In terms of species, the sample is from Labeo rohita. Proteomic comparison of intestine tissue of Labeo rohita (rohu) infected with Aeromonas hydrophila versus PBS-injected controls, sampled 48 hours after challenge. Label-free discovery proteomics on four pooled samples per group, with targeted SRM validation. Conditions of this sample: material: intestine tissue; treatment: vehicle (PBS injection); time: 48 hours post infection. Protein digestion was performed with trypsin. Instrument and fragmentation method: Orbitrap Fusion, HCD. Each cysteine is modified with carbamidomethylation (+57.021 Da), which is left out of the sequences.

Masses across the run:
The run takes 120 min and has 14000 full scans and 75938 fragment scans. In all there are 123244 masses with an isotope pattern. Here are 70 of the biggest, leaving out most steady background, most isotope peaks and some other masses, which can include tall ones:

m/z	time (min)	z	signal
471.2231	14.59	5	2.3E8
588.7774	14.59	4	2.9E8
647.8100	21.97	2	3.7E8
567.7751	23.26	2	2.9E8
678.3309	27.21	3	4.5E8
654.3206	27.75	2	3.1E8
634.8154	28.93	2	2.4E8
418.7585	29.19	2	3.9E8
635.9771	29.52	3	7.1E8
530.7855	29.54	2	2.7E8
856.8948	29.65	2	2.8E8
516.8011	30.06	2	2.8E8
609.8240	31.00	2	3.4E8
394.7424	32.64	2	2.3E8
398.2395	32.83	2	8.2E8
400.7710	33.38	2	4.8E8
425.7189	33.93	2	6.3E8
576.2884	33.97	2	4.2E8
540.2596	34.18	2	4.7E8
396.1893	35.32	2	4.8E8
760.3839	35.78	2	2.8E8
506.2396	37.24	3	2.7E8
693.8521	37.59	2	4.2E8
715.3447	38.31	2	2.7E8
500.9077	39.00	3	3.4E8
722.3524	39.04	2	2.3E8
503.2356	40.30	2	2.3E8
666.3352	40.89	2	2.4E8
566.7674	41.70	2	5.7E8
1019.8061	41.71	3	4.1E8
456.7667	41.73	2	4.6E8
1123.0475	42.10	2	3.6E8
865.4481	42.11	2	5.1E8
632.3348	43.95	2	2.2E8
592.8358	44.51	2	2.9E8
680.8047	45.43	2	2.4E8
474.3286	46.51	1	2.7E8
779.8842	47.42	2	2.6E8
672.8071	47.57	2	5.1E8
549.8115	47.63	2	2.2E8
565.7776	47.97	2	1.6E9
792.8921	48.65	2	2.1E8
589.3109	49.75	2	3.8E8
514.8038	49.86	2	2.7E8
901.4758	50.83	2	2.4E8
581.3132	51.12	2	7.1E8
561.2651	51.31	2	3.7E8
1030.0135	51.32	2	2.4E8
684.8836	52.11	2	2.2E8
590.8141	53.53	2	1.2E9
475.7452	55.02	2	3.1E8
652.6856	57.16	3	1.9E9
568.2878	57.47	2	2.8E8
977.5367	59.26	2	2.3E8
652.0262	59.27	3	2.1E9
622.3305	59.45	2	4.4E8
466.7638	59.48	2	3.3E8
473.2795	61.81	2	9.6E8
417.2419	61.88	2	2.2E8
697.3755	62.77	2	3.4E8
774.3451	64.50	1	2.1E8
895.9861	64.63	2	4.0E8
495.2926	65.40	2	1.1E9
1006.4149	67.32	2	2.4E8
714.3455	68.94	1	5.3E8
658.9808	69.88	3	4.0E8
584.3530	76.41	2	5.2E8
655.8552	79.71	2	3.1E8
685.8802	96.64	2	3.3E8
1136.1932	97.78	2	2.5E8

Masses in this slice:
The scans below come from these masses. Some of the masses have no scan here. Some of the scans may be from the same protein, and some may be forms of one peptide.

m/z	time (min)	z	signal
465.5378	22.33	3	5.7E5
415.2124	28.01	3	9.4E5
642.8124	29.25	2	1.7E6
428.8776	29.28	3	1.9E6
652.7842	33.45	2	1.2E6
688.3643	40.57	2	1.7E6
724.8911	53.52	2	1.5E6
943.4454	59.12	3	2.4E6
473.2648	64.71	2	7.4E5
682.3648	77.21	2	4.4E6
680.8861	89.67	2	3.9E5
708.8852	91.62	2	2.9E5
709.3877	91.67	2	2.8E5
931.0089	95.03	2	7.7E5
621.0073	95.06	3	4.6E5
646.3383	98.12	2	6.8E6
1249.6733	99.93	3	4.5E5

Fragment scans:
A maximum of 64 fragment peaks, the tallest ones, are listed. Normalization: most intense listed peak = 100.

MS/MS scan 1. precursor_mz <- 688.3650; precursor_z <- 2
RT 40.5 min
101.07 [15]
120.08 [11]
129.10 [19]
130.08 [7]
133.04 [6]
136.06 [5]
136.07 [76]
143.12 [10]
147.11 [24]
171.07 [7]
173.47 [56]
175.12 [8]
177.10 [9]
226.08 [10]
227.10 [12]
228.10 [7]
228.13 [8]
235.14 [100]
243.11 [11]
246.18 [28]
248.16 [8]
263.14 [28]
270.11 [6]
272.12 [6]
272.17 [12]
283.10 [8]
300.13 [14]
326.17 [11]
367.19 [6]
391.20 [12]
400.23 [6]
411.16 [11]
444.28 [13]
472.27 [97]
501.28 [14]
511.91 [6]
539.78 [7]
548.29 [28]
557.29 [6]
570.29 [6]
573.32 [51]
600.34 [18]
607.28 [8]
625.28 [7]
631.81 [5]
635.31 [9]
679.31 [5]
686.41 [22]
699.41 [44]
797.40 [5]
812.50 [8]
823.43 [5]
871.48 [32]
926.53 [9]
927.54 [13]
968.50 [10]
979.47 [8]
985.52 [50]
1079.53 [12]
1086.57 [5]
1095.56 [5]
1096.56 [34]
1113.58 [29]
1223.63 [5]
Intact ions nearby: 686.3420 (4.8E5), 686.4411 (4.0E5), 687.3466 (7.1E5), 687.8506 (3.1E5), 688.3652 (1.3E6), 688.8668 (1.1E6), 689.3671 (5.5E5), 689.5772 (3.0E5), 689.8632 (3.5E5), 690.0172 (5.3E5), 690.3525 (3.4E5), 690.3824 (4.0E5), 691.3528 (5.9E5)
Putative peptide: YVQNGQITPEVK [secure, 99%]
Protein: Transmembrane 4 L6 family member 1 (H4Q32_003081, A0ABQ8MPL9)
Interpreted peaks: 235.14 a2; 472.27 y4; 136.07 Imm-Y; 573.32 y5; 985.52 y9; 1096.56 y10-17; 871.48 y8; 1113.58 y10; 548.29 y10-18^2+; 263.14 b2; 246.18 y2; 147.11 y1; 686.41 y6; 129.10 y1-18; 101.07 Imm-Q; 300.13 int. QNG; 391.20 b3; 227.10 int. PE; 326.17 int. PEV; 243.11 int. QN; 968.50 y9-17; 228.13 int. VQ; 130.08 y1-17; 557.29 y10^2+; 1095.56 y10-18

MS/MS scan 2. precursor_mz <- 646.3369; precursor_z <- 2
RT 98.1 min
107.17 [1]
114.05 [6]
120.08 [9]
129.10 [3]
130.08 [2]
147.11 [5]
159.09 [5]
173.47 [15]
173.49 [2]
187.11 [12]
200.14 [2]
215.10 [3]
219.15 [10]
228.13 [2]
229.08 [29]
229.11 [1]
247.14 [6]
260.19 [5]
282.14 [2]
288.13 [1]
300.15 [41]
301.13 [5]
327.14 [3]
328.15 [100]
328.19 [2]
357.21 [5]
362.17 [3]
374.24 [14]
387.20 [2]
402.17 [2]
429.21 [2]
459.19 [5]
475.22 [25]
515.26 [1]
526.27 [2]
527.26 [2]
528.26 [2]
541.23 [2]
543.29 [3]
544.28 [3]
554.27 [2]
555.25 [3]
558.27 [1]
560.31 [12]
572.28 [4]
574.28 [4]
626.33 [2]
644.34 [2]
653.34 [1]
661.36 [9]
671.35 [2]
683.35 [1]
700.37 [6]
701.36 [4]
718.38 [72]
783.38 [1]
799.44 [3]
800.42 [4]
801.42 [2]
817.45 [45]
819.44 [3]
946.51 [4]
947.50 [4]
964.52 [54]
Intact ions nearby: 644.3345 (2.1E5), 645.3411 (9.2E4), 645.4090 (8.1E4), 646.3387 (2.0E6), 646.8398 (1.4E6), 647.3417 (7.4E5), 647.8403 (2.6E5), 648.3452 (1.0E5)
Putative peptide: [Acetyl]-ADVFVGTWNLK [secure, 99%]
Protein: Fatty acid-binding protein, heart (H4Q32_006189, A0ABQ8LSI2)
Interpreted peaks: 328.15 b3; 718.38 y6; 964.52 y8; 817.45 y7; 300.15 a3; 229.08 b2; 475.22 b4; 374.24 y3; 560.31 y4; 187.11 int. DV-28; 219.15 int. VF-28; 661.36 y5; 120.08 Imm-F; 114.05 b1; 700.37 y6-18; 247.14 int. VF; 147.11 y1; 260.19 y2; 159.09 Imm-W; 301.13 int. WN; 357.21 y3-17; 459.19 int. GTWN; 574.28 b5; 946.51 y8-18; 800.42 y7-17; 799.44 y7-18; 215.10 int. DV; 362.17 int. DVF; 543.29 y4-17; 129.10 y1-18; 402.17 int. TWN; 130.08 y1-17; 644.34 y5-17; 228.13 int. NL; 200.14 int. NL-28; 288.13 int. TW; 515.26 int. TWNL

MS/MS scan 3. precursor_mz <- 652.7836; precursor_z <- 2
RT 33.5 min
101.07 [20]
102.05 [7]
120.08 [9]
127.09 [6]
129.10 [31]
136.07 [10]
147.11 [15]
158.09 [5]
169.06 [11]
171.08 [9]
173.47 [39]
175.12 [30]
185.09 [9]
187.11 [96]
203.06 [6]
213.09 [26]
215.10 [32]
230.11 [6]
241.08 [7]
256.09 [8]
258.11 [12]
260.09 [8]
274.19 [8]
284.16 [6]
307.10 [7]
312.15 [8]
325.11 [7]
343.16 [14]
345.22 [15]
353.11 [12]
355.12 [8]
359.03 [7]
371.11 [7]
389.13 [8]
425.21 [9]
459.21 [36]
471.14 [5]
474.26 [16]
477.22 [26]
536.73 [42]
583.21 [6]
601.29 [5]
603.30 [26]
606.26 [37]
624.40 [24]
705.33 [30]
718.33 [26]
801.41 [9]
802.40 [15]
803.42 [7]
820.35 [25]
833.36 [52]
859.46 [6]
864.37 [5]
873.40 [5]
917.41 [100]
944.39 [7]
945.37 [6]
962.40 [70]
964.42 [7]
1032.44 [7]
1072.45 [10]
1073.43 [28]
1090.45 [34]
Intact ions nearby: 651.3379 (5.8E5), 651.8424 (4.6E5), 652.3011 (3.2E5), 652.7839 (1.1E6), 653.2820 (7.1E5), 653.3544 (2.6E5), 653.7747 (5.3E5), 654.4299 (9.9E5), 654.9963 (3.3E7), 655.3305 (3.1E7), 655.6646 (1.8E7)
Putative peptide: DVQEDDEEAVR [secure, 99%]
Protein: 26S proteasome non-ATPase regulatory subunit 11B (ROHU_031324, A0A498LWM7)
Interpreted peaks: 187.11 a2; 962.40 y8; 833.36 y7; 536.73 y9-18^2+; 1090.45 y9; 215.10 b2; 175.12 y1; 1073.43 y9-17; 718.33 y6; 603.30 y5; 101.07 Imm-Q; 474.26 y4; 345.22 y3; 343.16 b3; 258.11 int. QE; 1072.45 y9-18; 274.19 y2; 944.39 y8-18; 102.05 Imm-E; 230.11 int. QE-28; 945.37 y8-17; 158.09 y1-17

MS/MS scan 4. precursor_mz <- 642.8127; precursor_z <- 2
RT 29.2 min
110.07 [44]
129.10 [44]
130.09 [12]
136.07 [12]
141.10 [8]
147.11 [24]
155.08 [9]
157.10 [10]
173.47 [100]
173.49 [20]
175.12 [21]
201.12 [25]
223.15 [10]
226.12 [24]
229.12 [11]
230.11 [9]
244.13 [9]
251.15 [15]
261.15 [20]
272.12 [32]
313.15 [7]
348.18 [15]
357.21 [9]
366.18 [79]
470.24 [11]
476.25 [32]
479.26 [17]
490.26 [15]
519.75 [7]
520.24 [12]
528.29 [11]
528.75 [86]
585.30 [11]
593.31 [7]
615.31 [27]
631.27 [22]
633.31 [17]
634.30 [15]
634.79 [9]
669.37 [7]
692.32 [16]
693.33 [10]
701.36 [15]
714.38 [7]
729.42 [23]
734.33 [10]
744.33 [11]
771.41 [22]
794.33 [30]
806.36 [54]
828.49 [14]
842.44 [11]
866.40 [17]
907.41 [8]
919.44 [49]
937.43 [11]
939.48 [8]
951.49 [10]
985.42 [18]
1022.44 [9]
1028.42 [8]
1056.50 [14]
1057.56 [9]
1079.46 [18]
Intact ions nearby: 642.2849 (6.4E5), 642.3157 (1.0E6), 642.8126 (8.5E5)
Putative peptide: DIHLNSDAASNK [secure, 99%]
Protein: AP complex subunit beta (ROHU_016476, A0A498NK81)
Interpreted peaks: 528.75 y10^2+; 366.18 b3; 806.36 y8; 919.44 y9; 110.07 Imm-H; 129.10 y1-18; 201.12 a2; 147.11 y1; 261.15 y2; 866.40 b8; 479.26 b4; 692.32 y7; 490.26 y5; 348.18 y3; 251.15 int. IH; 634.30 precursor-17^2+; 1056.50 y10; 130.09 y1-17; 520.24 y10-17^2+; 585.30 y11^2+; 937.43 b9; 229.12 b2; 223.15 int. IH-28; 230.11 int. AAS; 244.13 y2-17; 593.31 b5; 519.75 y10-18^2+

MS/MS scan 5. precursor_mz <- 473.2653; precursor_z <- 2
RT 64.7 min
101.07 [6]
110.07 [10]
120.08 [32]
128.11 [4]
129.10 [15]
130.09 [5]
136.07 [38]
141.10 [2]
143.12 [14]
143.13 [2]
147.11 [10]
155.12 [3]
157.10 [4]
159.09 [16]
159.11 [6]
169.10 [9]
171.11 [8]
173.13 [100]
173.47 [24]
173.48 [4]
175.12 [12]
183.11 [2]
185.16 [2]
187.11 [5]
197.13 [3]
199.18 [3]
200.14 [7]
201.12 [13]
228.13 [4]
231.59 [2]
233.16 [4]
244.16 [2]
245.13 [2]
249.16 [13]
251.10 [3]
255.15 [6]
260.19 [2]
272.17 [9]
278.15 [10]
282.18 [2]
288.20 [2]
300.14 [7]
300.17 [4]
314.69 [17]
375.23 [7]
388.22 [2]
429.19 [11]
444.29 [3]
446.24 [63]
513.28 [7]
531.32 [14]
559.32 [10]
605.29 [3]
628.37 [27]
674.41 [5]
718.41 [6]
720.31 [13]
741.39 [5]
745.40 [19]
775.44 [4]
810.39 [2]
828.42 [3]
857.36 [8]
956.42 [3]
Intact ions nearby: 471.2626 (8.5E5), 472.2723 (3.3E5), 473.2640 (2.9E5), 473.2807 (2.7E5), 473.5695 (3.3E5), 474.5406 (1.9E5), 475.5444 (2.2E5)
Putative peptide: TVWLPAMK [secure, 99%]
Protein: AP complex subunit beta (ROHU_016476, A0A498NK81)
Interpreted peaks: 173.13 a2; 446.24 y4; 745.40 y6; 159.09 Imm-W; 129.10 y1-18; 201.12 b2; 278.15 y2; 559.32 y5; 147.11 y1; 300.14 int. PAM; 130.09 y1-17; 183.11 b2-18; 282.18 int. LPA

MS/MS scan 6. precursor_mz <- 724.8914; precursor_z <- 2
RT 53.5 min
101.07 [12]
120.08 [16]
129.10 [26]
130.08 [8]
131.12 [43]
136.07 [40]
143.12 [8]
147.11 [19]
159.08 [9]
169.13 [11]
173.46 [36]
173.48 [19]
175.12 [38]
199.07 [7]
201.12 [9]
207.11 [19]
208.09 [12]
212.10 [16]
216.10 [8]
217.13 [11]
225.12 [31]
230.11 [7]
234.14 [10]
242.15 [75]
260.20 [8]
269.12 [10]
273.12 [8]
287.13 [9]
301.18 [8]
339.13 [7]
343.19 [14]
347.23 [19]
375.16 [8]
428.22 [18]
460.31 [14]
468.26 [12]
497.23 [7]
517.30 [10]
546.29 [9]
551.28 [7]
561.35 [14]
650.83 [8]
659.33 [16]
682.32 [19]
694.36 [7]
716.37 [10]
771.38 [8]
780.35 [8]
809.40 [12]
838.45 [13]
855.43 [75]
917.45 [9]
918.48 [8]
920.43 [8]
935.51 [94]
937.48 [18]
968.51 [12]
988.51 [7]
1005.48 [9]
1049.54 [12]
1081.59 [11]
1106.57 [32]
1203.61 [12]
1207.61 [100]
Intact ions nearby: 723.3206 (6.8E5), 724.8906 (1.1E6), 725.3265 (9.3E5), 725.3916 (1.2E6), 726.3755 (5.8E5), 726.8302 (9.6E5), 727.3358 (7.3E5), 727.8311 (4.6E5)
Putative peptide: IQTGNPNYTLSIK [secure, 99%]
Protein: AP complex subunit beta (ROHU_016476, A0A498NK81)
Interpreted peaks: 1207.61 y11; 935.51 y8; 242.15 b2; 136.07 Imm-Y; 1106.57 y10; 225.12 b2-17; 129.10 y1-18; 347.23 y3; 147.11 y1; 659.33 y12-18^2+; 212.10 int. NP; 561.35 y5; 343.19 b3; 460.31 y4; 838.45 y7; 101.07 Imm-Q; 1049.54 y9; 468.26 y8^2+; 269.12 int. GNP; 716.37 precursor-17^2+; 159.08 int. TG; 201.12 int. LS; 287.13 int. QTG; 130.08 y1-17; 375.16 int. PNY; 273.12 int. TGN; 260.20 y2; 918.48 y8-17; 497.23 b5-17; 230.11 int. QT

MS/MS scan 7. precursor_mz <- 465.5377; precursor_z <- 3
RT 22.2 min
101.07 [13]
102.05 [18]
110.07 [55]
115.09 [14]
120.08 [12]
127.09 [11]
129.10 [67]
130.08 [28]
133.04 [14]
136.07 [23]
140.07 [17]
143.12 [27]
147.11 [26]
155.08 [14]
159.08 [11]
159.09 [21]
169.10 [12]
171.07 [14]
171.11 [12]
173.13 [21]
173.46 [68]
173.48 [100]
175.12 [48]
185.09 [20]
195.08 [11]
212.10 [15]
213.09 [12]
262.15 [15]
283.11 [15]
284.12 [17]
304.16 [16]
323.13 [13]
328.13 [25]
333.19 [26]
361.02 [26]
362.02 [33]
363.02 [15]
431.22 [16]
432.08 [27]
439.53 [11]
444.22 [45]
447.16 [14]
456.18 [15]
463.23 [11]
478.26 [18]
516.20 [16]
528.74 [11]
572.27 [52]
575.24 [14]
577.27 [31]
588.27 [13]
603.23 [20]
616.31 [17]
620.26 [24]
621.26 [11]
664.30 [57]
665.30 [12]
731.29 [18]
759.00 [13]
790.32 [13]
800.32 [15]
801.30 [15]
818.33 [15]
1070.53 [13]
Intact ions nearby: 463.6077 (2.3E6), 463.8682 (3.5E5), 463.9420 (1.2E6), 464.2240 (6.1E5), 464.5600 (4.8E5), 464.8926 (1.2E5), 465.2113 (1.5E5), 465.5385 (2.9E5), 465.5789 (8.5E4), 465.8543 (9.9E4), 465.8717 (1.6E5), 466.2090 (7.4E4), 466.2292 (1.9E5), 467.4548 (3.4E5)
Putative peptide: DDRESQSICER [probable, 95%]
Protein: AP complex subunit beta (ROHU_016476, A0A498NK81)
Interpreted peaks: 664.30 y5; 175.12 y1; 577.27 y4; 603.23 b5; 731.29 b6; 102.05 Imm-E; 304.16 y2; 516.20 b4; 800.32 b7-18; 801.30 b7-17; 447.16 y3-17; 133.04 Imm-C(cam); 575.24 a5; 101.07 Imm-Q

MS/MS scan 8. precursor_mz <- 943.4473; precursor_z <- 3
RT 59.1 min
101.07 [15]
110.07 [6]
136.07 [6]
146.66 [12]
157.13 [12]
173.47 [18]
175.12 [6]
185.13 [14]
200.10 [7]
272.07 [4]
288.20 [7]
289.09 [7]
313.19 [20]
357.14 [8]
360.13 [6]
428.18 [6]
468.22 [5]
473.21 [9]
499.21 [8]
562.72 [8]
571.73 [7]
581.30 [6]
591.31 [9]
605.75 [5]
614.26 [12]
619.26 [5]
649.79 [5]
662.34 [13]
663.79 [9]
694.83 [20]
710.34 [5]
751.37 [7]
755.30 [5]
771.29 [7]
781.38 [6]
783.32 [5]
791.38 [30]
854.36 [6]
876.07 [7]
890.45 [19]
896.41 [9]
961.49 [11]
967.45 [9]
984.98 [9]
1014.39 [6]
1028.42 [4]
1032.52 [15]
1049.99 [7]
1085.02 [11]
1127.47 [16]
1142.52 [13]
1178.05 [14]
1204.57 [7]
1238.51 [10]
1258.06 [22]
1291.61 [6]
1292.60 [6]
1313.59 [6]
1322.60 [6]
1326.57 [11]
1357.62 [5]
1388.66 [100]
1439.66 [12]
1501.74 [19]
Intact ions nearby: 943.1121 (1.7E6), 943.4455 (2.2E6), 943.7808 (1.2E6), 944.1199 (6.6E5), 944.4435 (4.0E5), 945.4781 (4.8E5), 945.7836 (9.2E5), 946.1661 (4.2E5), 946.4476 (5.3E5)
Putative peptide: no peptide assigned
Some peaks fit a peptide that may have been co-isolated: LAQCADAEGSSHVIPSGDAAVEASSELR (3+, m/z 943.11): 175.12 y1; 185.13 b2; 288.20 y2; 313.19 b3; 473.21 b4; 591.31 y5; 791.38 y7; 890.45 y8; 1291.61 y13; 1326.57 b13; 1439.66 b14; 1501.74 y15

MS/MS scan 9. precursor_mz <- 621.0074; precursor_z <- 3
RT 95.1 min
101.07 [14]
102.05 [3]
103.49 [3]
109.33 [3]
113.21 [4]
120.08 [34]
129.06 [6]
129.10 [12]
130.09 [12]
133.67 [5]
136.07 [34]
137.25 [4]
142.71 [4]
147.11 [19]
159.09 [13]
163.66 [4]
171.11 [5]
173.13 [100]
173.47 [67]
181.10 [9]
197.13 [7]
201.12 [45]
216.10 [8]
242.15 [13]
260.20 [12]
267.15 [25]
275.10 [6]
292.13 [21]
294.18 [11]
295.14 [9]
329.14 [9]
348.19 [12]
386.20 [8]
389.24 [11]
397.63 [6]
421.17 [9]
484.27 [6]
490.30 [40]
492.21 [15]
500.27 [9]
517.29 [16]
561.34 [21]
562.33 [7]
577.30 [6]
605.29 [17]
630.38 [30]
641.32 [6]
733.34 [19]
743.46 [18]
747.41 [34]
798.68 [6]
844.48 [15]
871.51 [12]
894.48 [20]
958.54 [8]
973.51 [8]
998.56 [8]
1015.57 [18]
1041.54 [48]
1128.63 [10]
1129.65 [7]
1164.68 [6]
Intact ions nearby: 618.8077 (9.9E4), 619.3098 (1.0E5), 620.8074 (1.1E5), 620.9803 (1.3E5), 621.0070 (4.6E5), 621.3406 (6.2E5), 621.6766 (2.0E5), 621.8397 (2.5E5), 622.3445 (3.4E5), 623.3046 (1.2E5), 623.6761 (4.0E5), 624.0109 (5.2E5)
Putative peptide: YQEALQLGSQLLQELK [secure, 99%]
Protein: 26S proteasome non-ATPase regulatory subunit 11B (ROHU_031324, A0A498LWM7)
Interpreted peaks: 136.07 Imm-Y; 630.38 y5; 292.13 b2; 733.34 b6; 147.11 y1; 743.46 y6; 1015.57 y9; 605.29 b5; 517.29 y4; 492.21 b4; 101.07 Imm-Q; 130.09 y1-17; 129.10 y1-18; 260.20 y2; 389.24 y3; 329.14 int. QEA; 421.17 b3; 500.27 y4-17; 386.20 int. QLGS; 958.54 y8; 484.27 int. LLQE; 275.10 b2-17; 102.05 Imm-E

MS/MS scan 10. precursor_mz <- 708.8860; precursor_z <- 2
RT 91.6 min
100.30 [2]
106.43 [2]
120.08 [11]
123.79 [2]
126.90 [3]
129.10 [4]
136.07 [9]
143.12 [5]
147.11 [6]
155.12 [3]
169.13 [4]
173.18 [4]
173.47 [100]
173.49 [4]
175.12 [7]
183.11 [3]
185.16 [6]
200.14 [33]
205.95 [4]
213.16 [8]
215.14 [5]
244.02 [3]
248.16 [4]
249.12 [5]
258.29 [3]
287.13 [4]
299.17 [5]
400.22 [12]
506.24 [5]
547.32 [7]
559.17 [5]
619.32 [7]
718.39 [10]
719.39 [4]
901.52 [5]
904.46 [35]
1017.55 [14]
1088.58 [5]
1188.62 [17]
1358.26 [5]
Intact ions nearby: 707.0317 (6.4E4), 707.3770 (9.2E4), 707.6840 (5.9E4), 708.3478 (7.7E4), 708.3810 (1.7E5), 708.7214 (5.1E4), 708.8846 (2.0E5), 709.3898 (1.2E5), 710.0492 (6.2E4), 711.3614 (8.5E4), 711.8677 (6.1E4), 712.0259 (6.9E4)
Putative peptide: LTNAIWVLAEMR [secure, 99%]
Protein: AP complex subunit beta (ROHU_016476, A0A498NK81)
Interpreted peaks: 904.46 y7; 1017.55 y8; 400.22 b4; 718.39 y6; 619.32 y5; 175.12 y1; 215.14 b2; 506.24 y4; 1088.58 y9; 299.17 int. NAI; 287.13 int. TNA

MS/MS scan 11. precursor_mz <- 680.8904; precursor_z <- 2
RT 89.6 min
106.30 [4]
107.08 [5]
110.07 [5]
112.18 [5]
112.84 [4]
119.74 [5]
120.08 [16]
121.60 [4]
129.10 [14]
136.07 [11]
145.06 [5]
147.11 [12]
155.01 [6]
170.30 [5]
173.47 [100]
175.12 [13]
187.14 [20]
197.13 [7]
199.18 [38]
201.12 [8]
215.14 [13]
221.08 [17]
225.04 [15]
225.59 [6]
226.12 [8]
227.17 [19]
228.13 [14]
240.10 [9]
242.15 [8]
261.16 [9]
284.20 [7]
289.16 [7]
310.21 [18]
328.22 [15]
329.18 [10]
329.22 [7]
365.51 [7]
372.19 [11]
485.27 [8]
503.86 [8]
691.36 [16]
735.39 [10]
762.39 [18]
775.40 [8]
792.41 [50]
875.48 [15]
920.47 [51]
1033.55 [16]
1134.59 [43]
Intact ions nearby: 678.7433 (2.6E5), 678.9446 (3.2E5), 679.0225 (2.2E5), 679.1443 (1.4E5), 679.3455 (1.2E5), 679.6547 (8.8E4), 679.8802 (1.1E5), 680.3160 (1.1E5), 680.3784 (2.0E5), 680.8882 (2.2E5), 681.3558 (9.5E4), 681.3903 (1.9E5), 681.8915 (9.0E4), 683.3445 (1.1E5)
Putative peptide: LITIQGWFINR [secure, 99%]
Protein: ATP synthase subunit a (ATP6, A0A023WAJ4)
Interpreted peaks: 920.47 y7; 792.41 y6; 1134.59 y9; 199.18 a2; 187.14 int. IT-28; 227.17 b2; 310.21 b3-18; 1033.55 y8; 120.08 Imm-F; 328.22 b3; 228.13 int. IN; 215.14 int. IT; 175.12 y1; 735.39 y5; 261.16 int. FI; 242.15 int. IQ; 289.16 y2; 197.13 int. IT-18

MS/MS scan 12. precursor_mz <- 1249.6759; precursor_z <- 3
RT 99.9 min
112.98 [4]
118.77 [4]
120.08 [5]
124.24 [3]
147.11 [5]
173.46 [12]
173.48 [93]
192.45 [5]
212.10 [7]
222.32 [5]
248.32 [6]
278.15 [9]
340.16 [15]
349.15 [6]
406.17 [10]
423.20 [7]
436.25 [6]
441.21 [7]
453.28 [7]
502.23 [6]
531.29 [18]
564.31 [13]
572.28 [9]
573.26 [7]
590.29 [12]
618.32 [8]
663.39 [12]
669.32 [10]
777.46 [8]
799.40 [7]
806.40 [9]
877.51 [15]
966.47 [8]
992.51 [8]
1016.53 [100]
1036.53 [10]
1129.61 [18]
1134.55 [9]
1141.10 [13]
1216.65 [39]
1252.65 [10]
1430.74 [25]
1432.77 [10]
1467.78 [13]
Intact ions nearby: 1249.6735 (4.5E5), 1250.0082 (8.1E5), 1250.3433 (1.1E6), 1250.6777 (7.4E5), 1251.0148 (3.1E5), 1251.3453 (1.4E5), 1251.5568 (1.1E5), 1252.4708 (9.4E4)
Putative peptide: NSFGLAPAGPLQVLTPLSPNQTIDVSLPLSTSGPVMK [probable, 90%]
Protein: AP complex subunit beta (ROHU_016476, A0A498NK81)
Interpreted peaks: 1016.53 y10; 1216.65 y12; 1430.74 y14; 531.29 y5; 1129.61 y11; 340.16 int. PNQ; 1141.10 y22^2+; 564.31 int. PAGPLQ; 590.29 b6; 406.17 b4; 1252.65 b13; 669.32 b7-18; 572.28 b6-18; 278.15 y2; 806.40 y8; 992.51 y19^2+; 618.32 y6; 573.26 b6-17; 212.10 int. PN; 441.21 int. PNQT; 502.23 b5-17; 349.15 b3; 436.25 int. PAGPL; 147.11 y1; 120.08 Imm-F

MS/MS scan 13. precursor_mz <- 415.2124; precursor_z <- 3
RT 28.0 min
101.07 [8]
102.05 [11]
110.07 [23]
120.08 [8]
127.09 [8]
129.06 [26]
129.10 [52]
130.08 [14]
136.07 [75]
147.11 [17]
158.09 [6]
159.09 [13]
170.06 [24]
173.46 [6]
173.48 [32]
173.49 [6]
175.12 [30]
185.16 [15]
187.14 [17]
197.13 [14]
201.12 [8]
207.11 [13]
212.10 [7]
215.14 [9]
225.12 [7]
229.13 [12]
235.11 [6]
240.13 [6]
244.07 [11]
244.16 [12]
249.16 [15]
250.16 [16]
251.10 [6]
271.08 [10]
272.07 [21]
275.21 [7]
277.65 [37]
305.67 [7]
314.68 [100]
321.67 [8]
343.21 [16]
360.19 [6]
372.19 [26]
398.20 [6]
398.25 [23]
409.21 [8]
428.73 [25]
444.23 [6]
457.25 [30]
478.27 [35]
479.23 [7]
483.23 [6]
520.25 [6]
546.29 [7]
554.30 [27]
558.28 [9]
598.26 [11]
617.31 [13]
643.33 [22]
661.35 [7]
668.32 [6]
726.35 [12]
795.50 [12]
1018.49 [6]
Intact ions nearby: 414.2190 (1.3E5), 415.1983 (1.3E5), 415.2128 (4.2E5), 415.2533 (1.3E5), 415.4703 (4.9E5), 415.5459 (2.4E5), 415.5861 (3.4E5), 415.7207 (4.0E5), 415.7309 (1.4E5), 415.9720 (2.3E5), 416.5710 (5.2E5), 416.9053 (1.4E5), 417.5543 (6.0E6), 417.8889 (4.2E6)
Putative peptide: QCVIDERPAR [secure, 99%]
Protein: Ras-related protein R-Ras2 (H4Q32_001646, A0ABQ8MIL6)
Interpreted peaks: 314.68 y5^2+; 478.27 y8^2+; 175.12 y1; 372.19 y6^2+; 428.73 y7^2+; 272.07 b2-17; 343.21 y3; 250.16 y4^2+; 726.35 y6-17; 229.13 y2-17; 102.05 Imm-E; 598.26 b5-18; 271.08 b2-18; 558.28 y9^2+; 409.21 precursor-18^3+; 101.07 a1; 305.67 y5-18^2+; 158.09 y1-17; 483.23 b4-18

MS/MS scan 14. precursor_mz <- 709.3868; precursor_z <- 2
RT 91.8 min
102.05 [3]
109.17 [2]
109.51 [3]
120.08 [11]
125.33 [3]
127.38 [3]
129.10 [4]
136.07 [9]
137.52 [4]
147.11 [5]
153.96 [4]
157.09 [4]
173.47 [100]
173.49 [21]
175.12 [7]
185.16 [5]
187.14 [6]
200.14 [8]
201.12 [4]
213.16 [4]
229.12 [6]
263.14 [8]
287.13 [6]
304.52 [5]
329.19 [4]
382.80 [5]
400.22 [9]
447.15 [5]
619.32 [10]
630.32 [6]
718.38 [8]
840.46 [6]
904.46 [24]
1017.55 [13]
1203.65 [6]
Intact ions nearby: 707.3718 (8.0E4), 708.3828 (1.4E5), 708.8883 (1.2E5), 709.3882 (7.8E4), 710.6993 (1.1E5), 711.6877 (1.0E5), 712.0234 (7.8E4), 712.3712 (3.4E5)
Putative peptide: LTNAIWVLAEMR at M+1 [secure, 99%]
Protein: AP complex subunit beta (ROHU_016476, A0A498NK81)
Interpreted peaks: 904.46 y7; 1017.55 y8; 619.32 y5; 400.22 b4; 718.38 y6; 175.12 y1; 187.14 a2; 287.13 int. TNA; 102.05 Imm-E

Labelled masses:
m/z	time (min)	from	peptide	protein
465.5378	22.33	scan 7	DDRESQSICER	AP complex subunit beta (A0A498NK81)
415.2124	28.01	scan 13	QCVIDERPAR	Ras-related protein R-Ras2 (A0ABQ8MIL6)
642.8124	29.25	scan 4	DIHLNSDAASNK	AP complex subunit beta (A0A498NK81)
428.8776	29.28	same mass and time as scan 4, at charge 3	DIHLNSDAASNK	AP complex subunit beta (A0A498NK81)
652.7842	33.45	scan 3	DVQEDDEEAVR	26S proteasome non-ATPase regulatory subunit 11B (A0A498LWM7)
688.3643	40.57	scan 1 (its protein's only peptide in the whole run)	YVQNGQITPEVK	Transmembrane 4 L6 family member 1 (A0ABQ8MPL9) (rests on one peptide)
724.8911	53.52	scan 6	IQTGNPNYTLSIK	AP complex subunit beta (A0A498NK81)
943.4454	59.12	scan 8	no label	-
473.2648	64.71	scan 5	TVWLPAMK	AP complex subunit beta (A0A498NK81)
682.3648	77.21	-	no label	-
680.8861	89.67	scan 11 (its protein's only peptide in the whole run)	LITIQGWFINR	ATP6 (rests on one peptide)
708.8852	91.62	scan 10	LTNAIWVLAEMR	AP complex subunit beta (A0A498NK81)
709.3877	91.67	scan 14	LTNAIWVLAEMR at M+1	AP complex subunit beta (A0A498NK81)
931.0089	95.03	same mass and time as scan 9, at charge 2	YQEALQLGSQLLQELK	26S proteasome non-ATPase regulatory subunit 11B (A0A498LWM7)
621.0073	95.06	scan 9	YQEALQLGSQLLQELK	26S proteasome non-ATPase regulatory subunit 11B (A0A498LWM7)
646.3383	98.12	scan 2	[Acetyl]-ADVFVGTWNLK	Fatty acid-binding protein, heart (A0ABQ8LSI2)
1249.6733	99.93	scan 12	NSFGLAPAGPLQVLTPLSPNQTIDVSLPLSTSGPVMK	AP complex subunit beta (A0A498NK81)

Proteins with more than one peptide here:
- Scans 3 and 9: 2 peptides of 26S proteasome non-ATPase regulatory subunit 11B (ROHU_031324, A0A498LWM7). These scans cover residues 34-44 and 143-158 of its 341 residues.
- Scans 4, 5, 6, 7, 10, 12 and 14: 6 peptides of AP complex subunit beta (ROHU_016476, A0A498NK81). These scans cover residues 255-265, 745-752, 793-829, 889-900 and 926-950 of its 970 residues.